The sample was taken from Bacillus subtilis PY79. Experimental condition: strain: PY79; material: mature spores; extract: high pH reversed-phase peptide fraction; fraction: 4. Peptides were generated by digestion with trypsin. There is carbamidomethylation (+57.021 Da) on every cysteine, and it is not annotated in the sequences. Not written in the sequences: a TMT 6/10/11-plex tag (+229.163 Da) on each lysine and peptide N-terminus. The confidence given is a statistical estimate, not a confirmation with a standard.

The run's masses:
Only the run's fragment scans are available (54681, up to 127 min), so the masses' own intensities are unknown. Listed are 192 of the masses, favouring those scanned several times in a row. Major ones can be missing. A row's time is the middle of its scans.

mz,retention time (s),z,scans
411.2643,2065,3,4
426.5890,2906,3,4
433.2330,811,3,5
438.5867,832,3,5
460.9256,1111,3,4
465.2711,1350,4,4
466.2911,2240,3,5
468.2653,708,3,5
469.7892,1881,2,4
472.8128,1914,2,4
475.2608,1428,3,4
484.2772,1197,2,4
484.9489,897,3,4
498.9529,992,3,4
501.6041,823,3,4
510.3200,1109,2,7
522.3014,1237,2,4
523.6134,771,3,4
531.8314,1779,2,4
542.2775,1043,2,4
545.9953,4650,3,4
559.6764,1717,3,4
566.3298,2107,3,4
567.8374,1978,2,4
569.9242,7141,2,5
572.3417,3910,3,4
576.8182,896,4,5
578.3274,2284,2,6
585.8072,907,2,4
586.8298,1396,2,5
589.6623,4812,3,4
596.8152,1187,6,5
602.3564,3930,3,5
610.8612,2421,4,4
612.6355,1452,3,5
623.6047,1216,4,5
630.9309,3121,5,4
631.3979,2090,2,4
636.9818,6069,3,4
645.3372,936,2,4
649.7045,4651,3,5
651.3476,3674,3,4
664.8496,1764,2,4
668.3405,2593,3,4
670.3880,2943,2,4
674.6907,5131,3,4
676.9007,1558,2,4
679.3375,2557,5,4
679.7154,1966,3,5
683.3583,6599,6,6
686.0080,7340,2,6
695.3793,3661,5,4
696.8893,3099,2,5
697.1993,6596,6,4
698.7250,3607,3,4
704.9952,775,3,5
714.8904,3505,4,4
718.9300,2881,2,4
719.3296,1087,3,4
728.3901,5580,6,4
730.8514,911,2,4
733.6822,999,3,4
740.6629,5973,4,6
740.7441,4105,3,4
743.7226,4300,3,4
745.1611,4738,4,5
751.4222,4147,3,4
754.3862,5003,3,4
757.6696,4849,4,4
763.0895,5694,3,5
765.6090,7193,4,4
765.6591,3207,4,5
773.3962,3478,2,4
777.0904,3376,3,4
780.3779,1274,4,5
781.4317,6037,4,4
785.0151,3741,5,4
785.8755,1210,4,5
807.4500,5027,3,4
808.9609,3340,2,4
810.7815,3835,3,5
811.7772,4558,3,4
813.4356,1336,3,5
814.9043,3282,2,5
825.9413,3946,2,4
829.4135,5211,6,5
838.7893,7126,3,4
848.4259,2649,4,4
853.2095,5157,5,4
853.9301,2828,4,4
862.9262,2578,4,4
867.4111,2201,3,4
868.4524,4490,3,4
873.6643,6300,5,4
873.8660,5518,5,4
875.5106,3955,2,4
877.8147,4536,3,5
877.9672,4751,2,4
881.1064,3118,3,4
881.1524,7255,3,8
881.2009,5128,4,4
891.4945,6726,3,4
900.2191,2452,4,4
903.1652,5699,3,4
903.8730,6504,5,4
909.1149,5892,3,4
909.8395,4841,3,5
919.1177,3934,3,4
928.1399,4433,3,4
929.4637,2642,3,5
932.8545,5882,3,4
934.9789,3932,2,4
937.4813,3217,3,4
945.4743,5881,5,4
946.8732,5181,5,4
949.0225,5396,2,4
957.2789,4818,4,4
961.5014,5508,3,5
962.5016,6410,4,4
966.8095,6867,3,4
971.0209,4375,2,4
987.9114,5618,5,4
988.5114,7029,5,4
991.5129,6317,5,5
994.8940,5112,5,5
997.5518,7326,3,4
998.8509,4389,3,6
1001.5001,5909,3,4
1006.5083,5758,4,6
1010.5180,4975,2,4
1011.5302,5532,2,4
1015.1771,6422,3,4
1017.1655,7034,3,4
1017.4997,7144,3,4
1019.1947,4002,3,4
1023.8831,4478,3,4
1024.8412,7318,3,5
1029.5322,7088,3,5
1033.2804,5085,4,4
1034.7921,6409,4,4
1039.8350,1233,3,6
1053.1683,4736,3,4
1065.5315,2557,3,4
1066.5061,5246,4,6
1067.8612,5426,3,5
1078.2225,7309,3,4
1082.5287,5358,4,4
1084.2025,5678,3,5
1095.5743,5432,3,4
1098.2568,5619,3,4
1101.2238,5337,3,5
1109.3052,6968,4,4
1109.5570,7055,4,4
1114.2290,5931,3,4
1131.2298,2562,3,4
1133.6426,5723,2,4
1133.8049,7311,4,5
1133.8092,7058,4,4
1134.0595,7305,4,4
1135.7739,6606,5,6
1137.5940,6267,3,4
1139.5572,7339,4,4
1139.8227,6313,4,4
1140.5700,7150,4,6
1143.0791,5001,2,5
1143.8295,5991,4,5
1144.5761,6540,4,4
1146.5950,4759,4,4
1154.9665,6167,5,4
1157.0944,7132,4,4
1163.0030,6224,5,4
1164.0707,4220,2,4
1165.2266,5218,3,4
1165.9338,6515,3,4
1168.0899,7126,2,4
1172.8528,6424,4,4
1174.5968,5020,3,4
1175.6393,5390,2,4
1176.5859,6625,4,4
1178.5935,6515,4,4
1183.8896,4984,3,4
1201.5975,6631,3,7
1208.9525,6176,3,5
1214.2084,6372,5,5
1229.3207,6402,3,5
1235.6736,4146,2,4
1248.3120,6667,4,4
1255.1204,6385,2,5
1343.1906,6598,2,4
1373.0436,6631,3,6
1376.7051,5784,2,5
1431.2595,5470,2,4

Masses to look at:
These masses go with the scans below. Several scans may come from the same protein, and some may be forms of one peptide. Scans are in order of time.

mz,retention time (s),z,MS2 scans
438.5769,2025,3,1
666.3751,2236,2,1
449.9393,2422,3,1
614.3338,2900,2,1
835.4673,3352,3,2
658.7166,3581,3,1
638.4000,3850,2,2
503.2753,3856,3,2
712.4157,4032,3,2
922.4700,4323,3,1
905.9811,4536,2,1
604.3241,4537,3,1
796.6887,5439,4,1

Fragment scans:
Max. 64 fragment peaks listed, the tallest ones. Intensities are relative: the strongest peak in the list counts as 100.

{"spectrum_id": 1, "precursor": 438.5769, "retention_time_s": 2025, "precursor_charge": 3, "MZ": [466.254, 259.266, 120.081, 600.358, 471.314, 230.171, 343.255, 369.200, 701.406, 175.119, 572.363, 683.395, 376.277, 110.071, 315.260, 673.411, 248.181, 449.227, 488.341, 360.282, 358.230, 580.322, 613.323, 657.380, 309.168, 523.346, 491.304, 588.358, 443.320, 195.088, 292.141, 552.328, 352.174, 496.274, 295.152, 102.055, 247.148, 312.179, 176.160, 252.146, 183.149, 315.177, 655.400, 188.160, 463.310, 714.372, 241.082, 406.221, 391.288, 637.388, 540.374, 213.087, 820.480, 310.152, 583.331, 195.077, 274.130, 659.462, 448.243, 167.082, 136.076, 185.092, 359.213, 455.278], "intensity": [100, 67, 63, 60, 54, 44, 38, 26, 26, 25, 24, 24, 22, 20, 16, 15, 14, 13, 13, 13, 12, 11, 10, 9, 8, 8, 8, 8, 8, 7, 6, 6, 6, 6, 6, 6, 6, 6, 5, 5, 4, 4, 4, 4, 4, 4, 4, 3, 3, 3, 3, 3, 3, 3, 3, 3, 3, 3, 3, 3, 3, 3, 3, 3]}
Identified fragments: 175.119 (y1+ +R); 312.179 (y2+ +H); 369.200 (y3+ +G); 466.254 (y4+ +P); 613.323 (y5+ +F); 714.372 (y6+ +T); 343.255 (b1+ +I); 471.314 (b2+ +Q); 600.358 (b3+ +E); 701.406 (b4+ +T); 295.152 (y2-NH3+); 352.174 (y3-NH3+); 448.243 (y4-H2O+); 449.227 (y4-NH3+); 583.331 (b3-NH3+); 683.395 (b4-H2O+); 315.260 (a1+); 443.320 (a2+); 572.363 (a3+); 673.411 (a4+); 195.088 (GH internal); 292.141 (PGH internal); 102.055 (imm(E)); 110.071 (imm(H)); 120.081 (imm(F)); 230.171 (tag ion)
Likeliest peptide: IQETFPGHR
Match probability: 99%
Protein: Inositol-1-monophosphatase (suhB, Q45499)

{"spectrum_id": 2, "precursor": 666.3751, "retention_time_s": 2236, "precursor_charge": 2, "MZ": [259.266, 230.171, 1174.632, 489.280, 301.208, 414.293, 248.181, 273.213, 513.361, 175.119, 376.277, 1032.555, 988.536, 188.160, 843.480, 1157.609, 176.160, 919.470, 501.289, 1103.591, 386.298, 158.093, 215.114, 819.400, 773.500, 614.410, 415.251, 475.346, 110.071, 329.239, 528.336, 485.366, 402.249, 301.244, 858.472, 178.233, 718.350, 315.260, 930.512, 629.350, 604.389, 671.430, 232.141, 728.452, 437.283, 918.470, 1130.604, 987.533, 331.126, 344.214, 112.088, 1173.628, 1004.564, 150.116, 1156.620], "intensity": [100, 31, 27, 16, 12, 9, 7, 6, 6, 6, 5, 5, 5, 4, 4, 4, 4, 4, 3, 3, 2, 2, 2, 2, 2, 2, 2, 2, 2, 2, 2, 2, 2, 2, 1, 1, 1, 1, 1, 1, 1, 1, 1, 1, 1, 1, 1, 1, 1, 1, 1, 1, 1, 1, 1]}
Identified fragments: 175.119 (y1+ +R); 232.141 (y2+ +G); 402.249 (y4+ +GI); 489.280 (y5+ +S); 718.350 (y8+ +GGD); 819.400 (y9+ +T); 918.470 (y10+ +V); 301.208 (b1+ +A); 414.293 (b2+ +L); 513.361 (b3+ +V); 614.410 (b4+ +T); 671.430 (b5+ +G); 728.452 (b6+ +G); 843.480 (b7+ +D); 930.512 (b8+ +S); 987.533 (b9+ +G); 158.093 (y1-NH3+); 215.114 (y2-NH3+); 273.213 (a1+); 386.298 (a2+); 485.366 (a3+); 331.126 (TGGD internal); 112.088 (imm(R-NH3)); 230.171 (tag ion)
Likeliest peptide: ALVTGGDSGIGR
Match probability: 99%
Protein: Uncharacterized oxidoreductase YhxD (yhxD, P40398)

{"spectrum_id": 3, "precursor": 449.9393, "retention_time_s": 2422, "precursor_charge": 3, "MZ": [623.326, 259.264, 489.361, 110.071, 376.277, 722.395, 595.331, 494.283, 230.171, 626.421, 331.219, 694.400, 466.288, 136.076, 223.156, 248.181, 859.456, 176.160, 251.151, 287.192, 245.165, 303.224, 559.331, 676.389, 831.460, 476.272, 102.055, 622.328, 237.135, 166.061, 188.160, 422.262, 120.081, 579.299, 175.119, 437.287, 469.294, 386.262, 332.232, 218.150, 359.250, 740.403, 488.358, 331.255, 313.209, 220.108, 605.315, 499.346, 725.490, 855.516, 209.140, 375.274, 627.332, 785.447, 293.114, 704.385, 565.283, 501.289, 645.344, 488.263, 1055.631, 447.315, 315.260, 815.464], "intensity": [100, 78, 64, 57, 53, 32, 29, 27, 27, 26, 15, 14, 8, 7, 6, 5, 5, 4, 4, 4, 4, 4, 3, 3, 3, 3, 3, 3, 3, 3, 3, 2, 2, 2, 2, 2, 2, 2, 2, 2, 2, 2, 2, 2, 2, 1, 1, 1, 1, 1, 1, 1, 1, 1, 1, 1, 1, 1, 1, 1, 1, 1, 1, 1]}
Identified fragments: 376.277 (y1+ +K); 489.361 (y2+ +L); 626.421 (y3+ +H); 725.490 (y4+ +V); 331.219 (b1+ +T); 494.283 (b2+ +Y); 623.326 (b3+ +E); 722.395 (b4+ +V); 859.456 (b5+ +H); 359.250 (y1-NH3+); 476.272 (b2-H2O+); 605.315 (b3-H2O+); 704.385 (b4-H2O+); 303.224 (a1+); 466.288 (a2+); 595.331 (a3+); 694.400 (a4+); 831.460 (a5+); 209.140 (VH-CO internal); 223.156 (HL-CO internal); 237.135 (VH internal); 251.151 (HL internal); 293.114 (YE internal); 102.055 (imm(E)); 110.071 (imm(H)); 136.076 (imm(Y)); 230.171 (tag ion)
Likeliest peptide: TYEVHLK
Match probability: 99%
Protein: Uncharacterized RNA pseudouridine synthase YtzG (ytzG, O32068)

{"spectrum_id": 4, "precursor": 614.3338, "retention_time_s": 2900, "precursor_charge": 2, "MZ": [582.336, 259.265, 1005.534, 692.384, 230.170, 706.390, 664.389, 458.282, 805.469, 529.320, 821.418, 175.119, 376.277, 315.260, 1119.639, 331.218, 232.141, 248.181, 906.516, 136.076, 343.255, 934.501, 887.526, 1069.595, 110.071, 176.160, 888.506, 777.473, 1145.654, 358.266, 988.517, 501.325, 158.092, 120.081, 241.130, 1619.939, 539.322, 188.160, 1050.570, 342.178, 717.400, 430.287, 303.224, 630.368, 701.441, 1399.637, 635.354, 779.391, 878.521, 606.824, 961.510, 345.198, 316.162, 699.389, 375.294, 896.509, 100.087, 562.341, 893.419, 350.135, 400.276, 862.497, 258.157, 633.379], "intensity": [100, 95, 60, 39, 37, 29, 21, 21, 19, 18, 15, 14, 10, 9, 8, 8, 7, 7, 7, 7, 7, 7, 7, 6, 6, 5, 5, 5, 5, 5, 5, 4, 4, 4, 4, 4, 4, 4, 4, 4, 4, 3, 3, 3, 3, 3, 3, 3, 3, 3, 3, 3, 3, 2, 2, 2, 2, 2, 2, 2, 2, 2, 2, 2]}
Identified fragments: 175.119 (y1+ +R); 343.255 (b1+ +I); 458.282 (b2+ +D); 529.320 (b3+ +A); 692.384 (b4+ +Y); 805.469 (b5+ +I); 906.516 (b6+ +T); 158.092 (y1-NH3+); 258.157 (y2-CH4SO+); 635.354 (y5-CH4SO+); 706.390 (y6-CH4SO+); 821.418 (y7-CH4SO+); 888.506 (b6-H2O+); 315.260 (a1+); 430.287 (a2+); 501.325 (a3+); 664.389 (a4+); 777.473 (a5+); 878.521 (a6+); 582.336 (precursor-CH4SO++); 350.135 (DAY internal); 136.076 (imm(Y)); 230.170 (tag ion)
Likeliest peptide: IDAYITM(+15.99)R
Match probability: 99%
Protein: Inositol-1-monophosphatase (suhB, Q45499)

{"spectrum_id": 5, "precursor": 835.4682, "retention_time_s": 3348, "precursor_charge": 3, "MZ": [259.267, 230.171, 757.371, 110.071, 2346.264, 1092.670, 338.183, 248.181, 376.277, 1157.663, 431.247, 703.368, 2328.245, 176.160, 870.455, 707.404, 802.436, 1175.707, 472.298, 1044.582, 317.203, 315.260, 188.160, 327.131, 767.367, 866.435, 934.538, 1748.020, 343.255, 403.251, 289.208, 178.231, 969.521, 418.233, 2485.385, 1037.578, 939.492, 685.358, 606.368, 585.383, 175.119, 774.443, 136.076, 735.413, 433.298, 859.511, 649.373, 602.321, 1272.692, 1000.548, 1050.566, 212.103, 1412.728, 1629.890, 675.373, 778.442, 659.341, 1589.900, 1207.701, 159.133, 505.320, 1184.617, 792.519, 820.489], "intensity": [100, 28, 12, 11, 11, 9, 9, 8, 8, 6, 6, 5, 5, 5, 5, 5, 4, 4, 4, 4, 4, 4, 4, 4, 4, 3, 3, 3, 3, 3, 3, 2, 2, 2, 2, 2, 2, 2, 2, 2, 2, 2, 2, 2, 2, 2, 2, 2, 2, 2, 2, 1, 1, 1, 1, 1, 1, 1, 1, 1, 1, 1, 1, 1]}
Identified fragments: 376.277 (y1+ +K); 505.320 (y2+ +E); 606.368 (y3+ +T); 735.413 (y4+ +E); 1092.670 (y5+ +K); 1207.701 (y6+ +D); 1748.020 (y11+); 1037.578 (y14++ +PND); 317.203 (b1+ +S); 431.247 (b2+ +N); 757.371 (b5+ +PND); 870.455 (b6+ +L); 969.521 (b7+ +V); 1184.617 (b9+ +TN); 1412.728 (b11+ +ID); 1000.548 (b14++ +KET); 289.208 (a1+); 403.251 (a2+); 230.171 (tag ion)
Likeliest peptide: SNPNDLVTNIDKETEK
Match probability: 99%
Protein: Inositol-1-monophosphatase (suhB, Q45499)

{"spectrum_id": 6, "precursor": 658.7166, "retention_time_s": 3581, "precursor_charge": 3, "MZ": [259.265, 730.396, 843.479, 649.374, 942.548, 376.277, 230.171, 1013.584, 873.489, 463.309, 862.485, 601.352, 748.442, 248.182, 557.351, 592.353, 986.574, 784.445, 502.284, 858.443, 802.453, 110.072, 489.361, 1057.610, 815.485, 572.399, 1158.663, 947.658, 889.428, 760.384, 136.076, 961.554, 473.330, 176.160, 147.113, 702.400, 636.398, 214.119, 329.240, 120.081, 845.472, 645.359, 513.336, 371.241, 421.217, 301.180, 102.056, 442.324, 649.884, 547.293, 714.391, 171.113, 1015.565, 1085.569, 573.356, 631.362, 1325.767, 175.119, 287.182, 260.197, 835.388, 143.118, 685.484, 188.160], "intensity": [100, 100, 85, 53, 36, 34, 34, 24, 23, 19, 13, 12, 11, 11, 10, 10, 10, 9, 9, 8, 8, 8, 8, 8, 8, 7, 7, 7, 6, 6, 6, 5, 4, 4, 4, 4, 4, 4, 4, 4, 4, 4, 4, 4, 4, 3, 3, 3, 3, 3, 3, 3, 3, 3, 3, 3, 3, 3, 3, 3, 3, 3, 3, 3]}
Identified fragments: 376.277 (y1+ +K); 463.309 (y2+ +S); 592.353 (y3+ +E); 649.374 (y4+ +G); 748.442 (y5+ +V); 862.485 (y6+ +N); 961.554 (y7+ +V); 502.284 (b3+ +SQG); 601.352 (b4+ +V); 730.396 (b5+ +E); 843.479 (b6+ +I); 942.548 (b7+ +V); 1013.584 (b8+ +A); 1325.767 (b11+ +VNV); 631.362 (y4-H2O+); 1015.565 (y8-NH3+); 573.356 (a4+); 702.400 (a5+); 815.485 (a6+); 143.118 (VA-CO internal); 171.113 (VA internal); 214.119 (VN internal); 102.056 (imm(E)); 230.171 (tag ion)
Likeliest peptide: SQGVEIVAVNVGESK
Match probability: 99%
Protein: Thiol-disulfide oxidoreductase ResA (resA, P35160)
Another precursor seems to contribute: WTQDEM(+15.99)GEIM(+15.99)IK (3+), giving 489.361 (y2+); 636.398 (y3+); 645.359 (b3+); 760.384 (b4+); 889.428 (b5+)

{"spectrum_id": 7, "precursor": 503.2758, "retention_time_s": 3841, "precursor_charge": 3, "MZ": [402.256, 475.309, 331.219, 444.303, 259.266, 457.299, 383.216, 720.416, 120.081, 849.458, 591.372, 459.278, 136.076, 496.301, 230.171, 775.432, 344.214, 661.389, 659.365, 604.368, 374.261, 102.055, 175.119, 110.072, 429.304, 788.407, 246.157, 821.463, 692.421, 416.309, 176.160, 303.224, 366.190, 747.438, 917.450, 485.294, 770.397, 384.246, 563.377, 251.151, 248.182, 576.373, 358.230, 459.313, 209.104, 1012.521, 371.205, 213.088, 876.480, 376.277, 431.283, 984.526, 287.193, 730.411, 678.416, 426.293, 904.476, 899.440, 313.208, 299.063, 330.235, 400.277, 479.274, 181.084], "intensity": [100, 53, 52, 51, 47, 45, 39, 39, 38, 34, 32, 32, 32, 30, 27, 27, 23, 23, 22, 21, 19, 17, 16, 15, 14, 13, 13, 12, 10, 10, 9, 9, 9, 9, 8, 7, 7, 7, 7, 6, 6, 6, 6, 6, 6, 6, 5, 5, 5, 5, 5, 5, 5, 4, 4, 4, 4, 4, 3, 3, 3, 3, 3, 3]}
Identified fragments: 175.119 (y1+ +R); 246.157 (y2+ +A); 383.216 (y3+ +H); 496.301 (y4+ +L); 659.365 (y5+ +Y); 788.407 (y6+ +E); 917.450 (y7+ +E); 331.219 (b1+ +T); 444.303 (b2+ +I); 591.372 (b3+ +F); 720.416 (b4+ +E); 849.458 (b5+ +E); 1012.521 (b6+ +Y); 366.190 (y3-NH3+); 479.274 (y4-NH3+); 770.397 (y6-H2O+); 899.440 (y7-H2O+); 426.293 (b2-H2O+); 303.224 (a1+); 416.309 (a2+); 563.377 (a3+); 692.421 (a4+); 821.463 (a5+); 984.526 (a6+); 209.104 (HA internal); 251.151 (LH internal); 102.055 (imm(E)); 110.072 (imm(H)); 120.081 (imm(F)); 136.076 (imm(Y)); 230.171 (tag ion)
Likeliest peptide: TIFEEYLHAR
Match probability: 99%
Protein: Inositol-1-monophosphatase (suhB, Q45499)

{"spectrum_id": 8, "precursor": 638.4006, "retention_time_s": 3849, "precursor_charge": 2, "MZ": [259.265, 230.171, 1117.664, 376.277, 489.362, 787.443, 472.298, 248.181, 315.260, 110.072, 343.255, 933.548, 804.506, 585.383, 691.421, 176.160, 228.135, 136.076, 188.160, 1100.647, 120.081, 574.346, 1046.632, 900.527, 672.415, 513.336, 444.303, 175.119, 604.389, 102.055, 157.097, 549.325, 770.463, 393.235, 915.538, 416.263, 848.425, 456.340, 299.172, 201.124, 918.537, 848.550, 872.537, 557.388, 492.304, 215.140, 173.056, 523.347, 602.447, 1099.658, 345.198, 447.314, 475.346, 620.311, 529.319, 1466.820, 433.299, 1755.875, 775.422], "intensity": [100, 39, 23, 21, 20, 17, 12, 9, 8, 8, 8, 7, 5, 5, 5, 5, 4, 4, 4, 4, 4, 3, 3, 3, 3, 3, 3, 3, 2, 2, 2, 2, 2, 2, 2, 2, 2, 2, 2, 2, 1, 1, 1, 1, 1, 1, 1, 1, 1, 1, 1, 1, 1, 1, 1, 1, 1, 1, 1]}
Identified fragments: 376.277 (y1+ +K); 489.362 (y2+ +L); 604.389 (y3+ +D); 691.421 (y4+ +S); 804.506 (y5+ +L); 933.548 (y6+ +E); 343.255 (b1+ +I); 472.298 (b2+ +E); 585.383 (b3+ +L); 672.415 (b4+ +S); 787.443 (b5+ +D); 900.527 (b6+ +L); 915.538 (y6-H2O+); 315.260 (a1+); 444.303 (a2+); 557.388 (a3+); 872.537 (a6+); 102.055 (imm(E)); 230.171 (tag ion)
Likeliest peptide: IELSDLK
Match probability: 90%
Close rivals: LELSDLK (confidence 5%)
Protein: Thiol-disulfide oxidoreductase ResA (resA, P35160) (or a close relative)

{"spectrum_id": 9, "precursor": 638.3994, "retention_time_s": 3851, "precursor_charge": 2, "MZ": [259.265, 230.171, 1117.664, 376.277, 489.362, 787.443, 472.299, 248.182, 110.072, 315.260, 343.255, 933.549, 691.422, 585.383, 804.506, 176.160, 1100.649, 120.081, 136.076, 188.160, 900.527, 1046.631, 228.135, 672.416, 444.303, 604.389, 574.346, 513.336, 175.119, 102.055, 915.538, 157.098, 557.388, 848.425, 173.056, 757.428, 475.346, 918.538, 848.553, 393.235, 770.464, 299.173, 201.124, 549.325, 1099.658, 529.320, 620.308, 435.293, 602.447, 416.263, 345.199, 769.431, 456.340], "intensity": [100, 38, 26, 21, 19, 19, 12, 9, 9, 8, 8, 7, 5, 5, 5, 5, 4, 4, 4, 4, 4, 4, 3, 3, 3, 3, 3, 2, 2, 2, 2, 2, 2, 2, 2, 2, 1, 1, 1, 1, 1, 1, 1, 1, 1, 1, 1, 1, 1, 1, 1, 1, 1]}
Same precursor as scan 8 and at about the same time. Shared peaks include scan 8's b5+, b6+, y1+, y2+, y3+, y4+, y5+ and y6+.
Identified fragments: 376.277 (y1+ +K); 489.362 (y2+ +L); 604.389 (y3+ +D); 691.422 (y4+ +S); 804.506 (y5+ +L); 933.549 (y6+ +E); 343.255 (b1+ +I); 472.299 (b2+ +E); 585.383 (b3+ +L); 672.416 (b4+ +S); 787.443 (b5+ +D); 900.527 (b6+ +L); 915.538 (y6-H2O+); 769.431 (b5-H2O+); 315.260 (a1+); 444.303 (a2+); 557.388 (a3+); 102.055 (imm(E)); 230.171 (tag ion)
Likeliest peptide: IELSDLK
Match probability: 90%
Close rivals: LELSDLK (confidence 5%)
Protein: Thiol-disulfide oxidoreductase ResA (resA, P35160) (or a close relative)

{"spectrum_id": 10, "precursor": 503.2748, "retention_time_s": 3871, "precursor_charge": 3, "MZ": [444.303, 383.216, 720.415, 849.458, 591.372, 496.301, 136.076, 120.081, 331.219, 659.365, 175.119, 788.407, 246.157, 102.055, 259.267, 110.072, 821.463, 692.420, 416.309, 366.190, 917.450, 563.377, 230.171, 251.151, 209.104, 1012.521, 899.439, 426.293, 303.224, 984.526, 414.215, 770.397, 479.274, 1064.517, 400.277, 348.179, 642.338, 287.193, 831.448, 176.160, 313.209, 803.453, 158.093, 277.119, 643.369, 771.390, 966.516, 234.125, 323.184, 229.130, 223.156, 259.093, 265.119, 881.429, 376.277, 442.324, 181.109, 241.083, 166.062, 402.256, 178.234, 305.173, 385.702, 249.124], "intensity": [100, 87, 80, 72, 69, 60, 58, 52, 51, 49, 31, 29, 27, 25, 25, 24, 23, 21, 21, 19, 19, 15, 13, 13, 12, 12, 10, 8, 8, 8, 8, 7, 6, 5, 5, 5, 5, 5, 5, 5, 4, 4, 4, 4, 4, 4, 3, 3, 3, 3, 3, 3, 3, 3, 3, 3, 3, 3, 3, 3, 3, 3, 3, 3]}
Same precursor as scan 7. Recurring here: that scan's b6+, y1+, y2+, y3+, y4+, y5+, y6+ and y7+.
Identified fragments: 175.119 (y1+ +R); 246.157 (y2+ +A); 383.216 (y3+ +H); 496.301 (y4+ +L); 659.365 (y5+ +Y); 788.407 (y6+ +E); 917.450 (y7+ +E); 1064.517 (y8+ +F); 331.219 (b1+ +T); 444.303 (b2+ +I); 591.372 (b3+ +F); 720.415 (b4+ +E); 849.458 (b5+ +E); 1012.521 (b6+ +Y); 158.093 (y1-NH3+); 229.130 (y2-NH3+); 366.190 (y3-NH3+); 479.274 (y4-NH3+); 642.338 (y5-NH3+); 770.397 (y6-H2O+); 385.702 (y6-H2O++); 899.439 (y7-H2O+); 426.293 (b2-H2O+); 831.448 (b5-H2O+); 303.224 (a1+); 416.309 (a2+); 563.377 (a3+); 692.420 (a4+); 821.463 (a5+); 984.526 (a6+); 181.109 (HA-CO internal); 209.104 (HA internal); 223.156 (LH-CO internal); 241.083 (EE-H2O internal); 249.124 (FE-CO internal); 251.151 (LH internal); 259.093 (EE internal); 277.119 (FE internal); 414.215 (YLH internal); 102.055 (imm(E)); 110.072 (imm(H)); 120.081 (imm(F)); 136.076 (imm(Y)); 230.171 (tag ion)
Likeliest peptide: TIFEEYLHAR
Match probability: 99%
Protein: Inositol-1-monophosphatase (suhB, Q45499)

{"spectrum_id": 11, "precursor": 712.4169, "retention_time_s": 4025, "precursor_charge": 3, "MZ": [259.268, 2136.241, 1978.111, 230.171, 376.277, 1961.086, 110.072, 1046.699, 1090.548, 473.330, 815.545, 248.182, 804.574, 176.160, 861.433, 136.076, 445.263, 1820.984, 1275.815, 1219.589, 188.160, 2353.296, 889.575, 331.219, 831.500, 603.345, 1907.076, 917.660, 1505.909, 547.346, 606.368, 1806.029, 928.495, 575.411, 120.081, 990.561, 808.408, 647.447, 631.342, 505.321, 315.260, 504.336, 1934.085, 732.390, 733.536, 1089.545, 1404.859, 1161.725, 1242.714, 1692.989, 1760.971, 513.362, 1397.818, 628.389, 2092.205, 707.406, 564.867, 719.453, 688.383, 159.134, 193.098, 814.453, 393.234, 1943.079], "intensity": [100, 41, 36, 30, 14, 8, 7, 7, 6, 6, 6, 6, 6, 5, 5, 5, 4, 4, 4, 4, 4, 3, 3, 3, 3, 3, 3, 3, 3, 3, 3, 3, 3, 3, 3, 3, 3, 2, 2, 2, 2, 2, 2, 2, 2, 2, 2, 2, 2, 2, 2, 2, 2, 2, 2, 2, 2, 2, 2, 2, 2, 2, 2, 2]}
Identified fragments: 376.277 (y1+ +K); 733.536 (y2+ +K); 804.574 (y3+ +A); 917.660 (y4+ +I); 1046.699 (y5+ +E); 1161.725 (y6+ +D); 331.219 (b1+ +T); 445.263 (b2+ +N); 631.342 (b3+ +W); 732.390 (b4+ +T); 861.433 (b5+ +E); 1089.545 (b7+ +ID); 603.345 (a3+); 230.171 (tag ion)
Likeliest peptide: TNWTEIDEIAKK
Match probability: 90%
Protein: Inositol-1-monophosphatase (suhB, Q45499)

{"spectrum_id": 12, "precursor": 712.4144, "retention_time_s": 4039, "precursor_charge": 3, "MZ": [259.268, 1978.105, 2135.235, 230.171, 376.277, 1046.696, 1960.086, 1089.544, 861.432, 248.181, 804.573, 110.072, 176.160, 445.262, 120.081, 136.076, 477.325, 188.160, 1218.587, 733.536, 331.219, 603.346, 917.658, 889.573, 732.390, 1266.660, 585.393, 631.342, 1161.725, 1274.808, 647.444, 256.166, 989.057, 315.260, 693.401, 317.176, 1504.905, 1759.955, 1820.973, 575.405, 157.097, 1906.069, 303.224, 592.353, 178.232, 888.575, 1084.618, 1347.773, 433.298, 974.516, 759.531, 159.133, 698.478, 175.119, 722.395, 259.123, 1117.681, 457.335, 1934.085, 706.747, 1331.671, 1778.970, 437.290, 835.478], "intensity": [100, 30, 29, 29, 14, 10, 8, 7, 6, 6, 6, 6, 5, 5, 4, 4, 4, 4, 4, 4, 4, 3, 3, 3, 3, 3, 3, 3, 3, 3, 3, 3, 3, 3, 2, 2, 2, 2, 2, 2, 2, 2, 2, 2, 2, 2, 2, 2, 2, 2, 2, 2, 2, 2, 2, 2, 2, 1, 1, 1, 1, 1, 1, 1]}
The same precursor as scan 11 and at about the same time. Shared peaks include that scan's b5+, b7+, y1+, y2+, y3+, y4+, y5+ and y6+.
Identified fragments: 376.277 (y1+ +K); 733.536 (y2+ +K); 804.573 (y3+ +A); 917.658 (y4+ +I); 1046.696 (y5+ +E); 1161.725 (y6+ +D); 1274.808 (y7+ +I); 1504.905 (y9+ +TE); 331.219 (b1+ +T); 445.262 (b2+ +N); 631.342 (b3+ +W); 732.390 (b4+ +T); 861.432 (b5+ +E); 974.516 (b6+ +I); 1089.544 (b7+ +D); 1218.587 (b8+ +E); 1331.671 (b9+ +I); 1759.955 (b11+ +AK); 303.224 (a1+); 603.346 (a3+); 706.747 (precursor-NH3+++); 2135.235 (precursor+); 230.171 (tag ion)
Likeliest peptide: TNWTEIDEIAKK
Match probability: 99%
Protein: Inositol-1-monophosphatase (suhB, Q45499)

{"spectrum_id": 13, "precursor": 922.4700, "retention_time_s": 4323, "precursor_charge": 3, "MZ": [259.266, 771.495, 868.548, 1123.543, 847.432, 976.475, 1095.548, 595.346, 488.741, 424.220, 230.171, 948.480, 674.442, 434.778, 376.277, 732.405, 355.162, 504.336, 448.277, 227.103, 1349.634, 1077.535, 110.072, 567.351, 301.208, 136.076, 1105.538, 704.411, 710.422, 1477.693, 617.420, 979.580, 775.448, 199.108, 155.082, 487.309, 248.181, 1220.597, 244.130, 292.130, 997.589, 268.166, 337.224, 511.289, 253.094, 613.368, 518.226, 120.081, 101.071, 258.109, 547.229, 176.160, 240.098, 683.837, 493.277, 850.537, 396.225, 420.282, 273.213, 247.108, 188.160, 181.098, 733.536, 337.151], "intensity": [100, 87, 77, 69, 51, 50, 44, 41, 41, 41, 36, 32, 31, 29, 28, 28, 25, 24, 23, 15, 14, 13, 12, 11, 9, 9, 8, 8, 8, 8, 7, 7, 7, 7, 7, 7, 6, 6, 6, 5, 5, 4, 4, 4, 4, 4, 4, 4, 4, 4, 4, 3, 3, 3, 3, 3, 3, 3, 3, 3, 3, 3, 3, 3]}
Identified fragments: 376.277 (y1+ +K); 504.336 (y2+ +Q); 617.420 (y3+ +L); 674.442 (y4+ +G); 771.495 (y5+ +P); 868.548 (y6+ +P); 434.778 (y6++); 997.589 (y7+ +E); 301.208 (b1+ +A); 448.277 (b2+ +F); 595.346 (b3+ +F); 732.405 (b4+ +H); 847.432 (b5+ +D); 424.220 (b5++); 976.475 (b6+ +E); 488.741 (b6++); 1123.543 (b7+ +F); 1220.597 (b8+ +P); 1349.634 (b9+ +E); 1477.693 (b10+ +Q); 487.309 (y2-NH3+); 979.580 (y7-H2O+); 1105.538 (b7-H2O+); 273.213 (a1+); 420.282 (a2+); 567.351 (a3+); 704.411 (a4+); 948.480 (a6+); 1095.548 (a7+); 155.082 (PG internal); 199.108 (PE-CO internal); 227.103 (PE internal); 240.098 (EQ-H2O internal); 253.094 (HD internal); 258.109 (EQ internal); 268.166 (PGL internal); 292.130 (QY internal); 337.151 (PEQ-H2O internal); 355.162 (PEQ internal); 396.225 (PGLQ internal); 493.277 (PPGLQ internal); 518.226 (PEQY internal); 547.229 (FFHD internal); 101.071 (imm(Q)); 110.072 (imm(H)); 120.081 (imm(F)); 136.076 (imm(Y)); 230.171 (tag ion)
Likeliest peptide: AFFHDEFPEQYQEPPGLQK
Match probability: 99%
Protein: Uncharacterized oxidoreductase YhxD (yhxD, P40398)

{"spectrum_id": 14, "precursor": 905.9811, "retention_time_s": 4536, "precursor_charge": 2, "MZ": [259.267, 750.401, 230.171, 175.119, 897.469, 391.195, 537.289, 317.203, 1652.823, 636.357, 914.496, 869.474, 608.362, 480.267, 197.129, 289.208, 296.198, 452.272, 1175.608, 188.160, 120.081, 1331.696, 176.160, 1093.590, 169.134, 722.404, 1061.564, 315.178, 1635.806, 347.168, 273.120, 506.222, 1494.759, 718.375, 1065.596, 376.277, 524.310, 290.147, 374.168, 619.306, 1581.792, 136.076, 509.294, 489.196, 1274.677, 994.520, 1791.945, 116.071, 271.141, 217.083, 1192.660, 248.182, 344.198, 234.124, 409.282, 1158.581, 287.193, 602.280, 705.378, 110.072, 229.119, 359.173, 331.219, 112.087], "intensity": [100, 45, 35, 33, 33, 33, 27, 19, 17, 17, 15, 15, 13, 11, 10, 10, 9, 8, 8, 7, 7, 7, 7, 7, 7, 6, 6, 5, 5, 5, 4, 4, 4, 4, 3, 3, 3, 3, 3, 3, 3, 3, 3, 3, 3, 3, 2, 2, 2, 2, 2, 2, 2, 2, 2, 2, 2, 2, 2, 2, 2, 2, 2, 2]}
Identified fragments: 175.119 (y1+ +R); 290.147 (y2+ +D); 391.195 (y3+ +T); 506.222 (y4+ +D); 619.306 (y5+ +L); 718.375 (y6+ +V); 914.496 (y8+ +PV); 1061.564 (y9+ +F); 1175.608 (y10+ +N); 1274.677 (y11+ +V); 1331.696 (y12+ +G); 1494.759 (y13+ +Y); 317.203 (b1+ +S); 480.267 (b2+ +Y); 537.289 (b3+ +G); 636.357 (b4+ +V); 750.401 (b5+ +N); 897.469 (b6+ +F); 994.520 (b7+ +P); 1093.590 (b8+ +V); 1192.660 (b9+ +V); 273.120 (y2-NH3+); 374.168 (y3-NH3+); 489.196 (y4-NH3+); 602.280 (y5-NH3+); 1158.581 (y10-NH3+); 289.208 (a1+); 452.272 (a2+); 509.294 (a3+); 608.362 (a4+); 722.404 (a5+); 869.474 (a6+); 1065.596 (a8+); 169.134 (PV-CO internal); 197.129 (PV internal); 217.083 (DT internal); 229.119 (LD internal); 271.141 (GVN internal); 296.198 (PVV internal); 344.198 (FPV internal); 359.173 (NFP internal); 409.282 (PVVL internal); 524.310 (PVVLD internal); 112.087 (imm(R-NH3)); 120.081 (imm(F)); 136.076 (imm(Y)); 230.171 (tag ion)
Likeliest peptide: SYGVNFPVVLDTDR
Match probability: 99%
Protein: Thiol-disulfide oxidoreductase ResA (resA, P35160)

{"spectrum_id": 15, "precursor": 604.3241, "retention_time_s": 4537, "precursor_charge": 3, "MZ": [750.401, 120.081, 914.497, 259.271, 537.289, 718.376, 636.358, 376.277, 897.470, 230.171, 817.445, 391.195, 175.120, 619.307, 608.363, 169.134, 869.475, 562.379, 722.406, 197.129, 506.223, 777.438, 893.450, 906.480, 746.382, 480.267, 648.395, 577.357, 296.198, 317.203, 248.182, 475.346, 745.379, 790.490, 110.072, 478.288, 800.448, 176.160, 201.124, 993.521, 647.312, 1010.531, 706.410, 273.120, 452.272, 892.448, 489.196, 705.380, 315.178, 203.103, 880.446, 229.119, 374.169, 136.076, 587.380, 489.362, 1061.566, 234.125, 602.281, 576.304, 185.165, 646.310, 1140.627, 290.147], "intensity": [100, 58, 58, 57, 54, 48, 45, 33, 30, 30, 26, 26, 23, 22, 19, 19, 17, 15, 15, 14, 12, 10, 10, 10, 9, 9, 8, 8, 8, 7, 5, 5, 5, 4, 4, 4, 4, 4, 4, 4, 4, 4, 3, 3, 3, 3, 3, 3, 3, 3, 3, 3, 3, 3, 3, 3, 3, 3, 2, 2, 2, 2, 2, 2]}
The same neutral mass as scan 14, at another charge and at about the same time. Recurring here: that scan's y1+, y2+, y3+, y4+, y5+, y6+, y8+ and y9+.
Identified fragments: 175.120 (y1+ +R); 290.147 (y2+ +D); 391.195 (y3+ +T); 506.223 (y4+ +D); 619.307 (y5+ +L); 718.376 (y6+ +V); 817.445 (y7+ +V); 914.497 (y8+ +P); 1061.566 (y9+ +F); 317.203 (b1+ +S); 480.267 (b2+ +Y); 537.289 (b3+ +G); 636.358 (b4+ +V); 750.401 (b5+ +N); 897.470 (b6+ +F); 273.120 (y2-NH3+); 374.169 (y3-NH3+); 489.196 (y4-NH3+); 602.281 (y5-NH3+); 880.446 (b6-NH3+); 452.272 (a2+); 608.363 (a4+); 722.406 (a5+); 869.475 (a6+); 169.134 (PV-CO internal); 197.129 (PV internal); 201.124 (LD-CO internal); 229.119 (LD internal); 296.198 (PVV internal); 120.081 (imm(F)); 136.076 (imm(Y)); 230.171 (tag ion)
Likeliest peptide: SYGVNFPVVLDTDR
Match probability: 99%
Protein: Thiol-disulfide oxidoreductase ResA (resA, P35160)

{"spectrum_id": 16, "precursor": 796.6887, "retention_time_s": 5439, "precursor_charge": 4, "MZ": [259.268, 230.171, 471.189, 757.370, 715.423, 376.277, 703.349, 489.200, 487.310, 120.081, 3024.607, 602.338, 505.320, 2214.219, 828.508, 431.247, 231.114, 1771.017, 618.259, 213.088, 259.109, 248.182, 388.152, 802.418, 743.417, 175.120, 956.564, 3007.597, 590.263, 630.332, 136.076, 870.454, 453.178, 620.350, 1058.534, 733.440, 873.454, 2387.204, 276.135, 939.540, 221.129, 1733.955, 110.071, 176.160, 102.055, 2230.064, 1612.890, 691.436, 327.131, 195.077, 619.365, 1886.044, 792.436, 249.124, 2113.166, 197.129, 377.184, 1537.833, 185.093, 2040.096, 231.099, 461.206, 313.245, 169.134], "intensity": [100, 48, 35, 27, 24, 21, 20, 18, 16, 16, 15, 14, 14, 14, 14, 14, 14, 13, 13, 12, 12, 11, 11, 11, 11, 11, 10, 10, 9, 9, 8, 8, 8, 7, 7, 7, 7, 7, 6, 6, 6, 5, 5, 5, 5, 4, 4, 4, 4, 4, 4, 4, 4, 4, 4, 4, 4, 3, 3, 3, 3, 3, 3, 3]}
Identified fragments: 175.120 (y1+ +R); 1771.017 (y10+); 1886.044 (y11+ +D); 2113.166 (y13+ +NI); 2214.219 (y14+ +T); 431.247 (b2+ +SN); 757.370 (b5+ +PND); 870.454 (b6+ +L); 102.055 (imm(E)); 120.081 (imm(F)); 230.171 (tag ion)
Likeliest peptide: SNPNDLVTNIDKETEKFFIDR at M+1
Match probability: 90%
Protein: Inositol-1-monophosphatase (suhB, Q45499)

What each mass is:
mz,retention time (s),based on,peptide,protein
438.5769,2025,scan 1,IQETFPGHR,suhB
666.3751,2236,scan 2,ALVTGGDSGIGR,yhxD
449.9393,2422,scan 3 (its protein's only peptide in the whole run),TYEVHLK,ytzG (rests on one peptide)
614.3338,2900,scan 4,IDAYITM(+15.99)R,suhB
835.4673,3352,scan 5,SNPNDLVTNIDKETEK,suhB
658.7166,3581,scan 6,SQGVEIVAVNVGESK,resA
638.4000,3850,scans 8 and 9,IELSDLK,resA (or a close relative)
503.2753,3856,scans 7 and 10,TIFEEYLHAR,suhB
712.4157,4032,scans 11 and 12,TNWTEIDEIAKK,suhB
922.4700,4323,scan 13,AFFHDEFPEQYQEPPGLQK,yhxD
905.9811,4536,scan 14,SYGVNFPVVLDTDR,resA
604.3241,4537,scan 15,SYGVNFPVVLDTDR,resA
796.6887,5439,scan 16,SNPNDLVTNIDKETEKFFIDR at M+1,suhB

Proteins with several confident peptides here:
- Scans 1, 4, 5, 7, 10, 11, 12 and 16: 6 peptides of Inositol-1-monophosphatase (suhB, Q45499). These scans cover residues 2-13, 36-65, 202-209 and 255-264 of its 265 residues.
- Scans 2 and 13: 2 peptides of Uncharacterized oxidoreductase YhxD (yhxD, P40398). These scans cover residues 12-30 and 54-65 of its 299 residues.
- Scans 6, 8, 9, 14 and 15: 3 peptides of Thiol-disulfide oxidoreductase ResA (resA, P35160). These scans cover residues 55-61, 93-107 and 116-129 of its 179 residues. 1 of the peptides could also come from a close relative.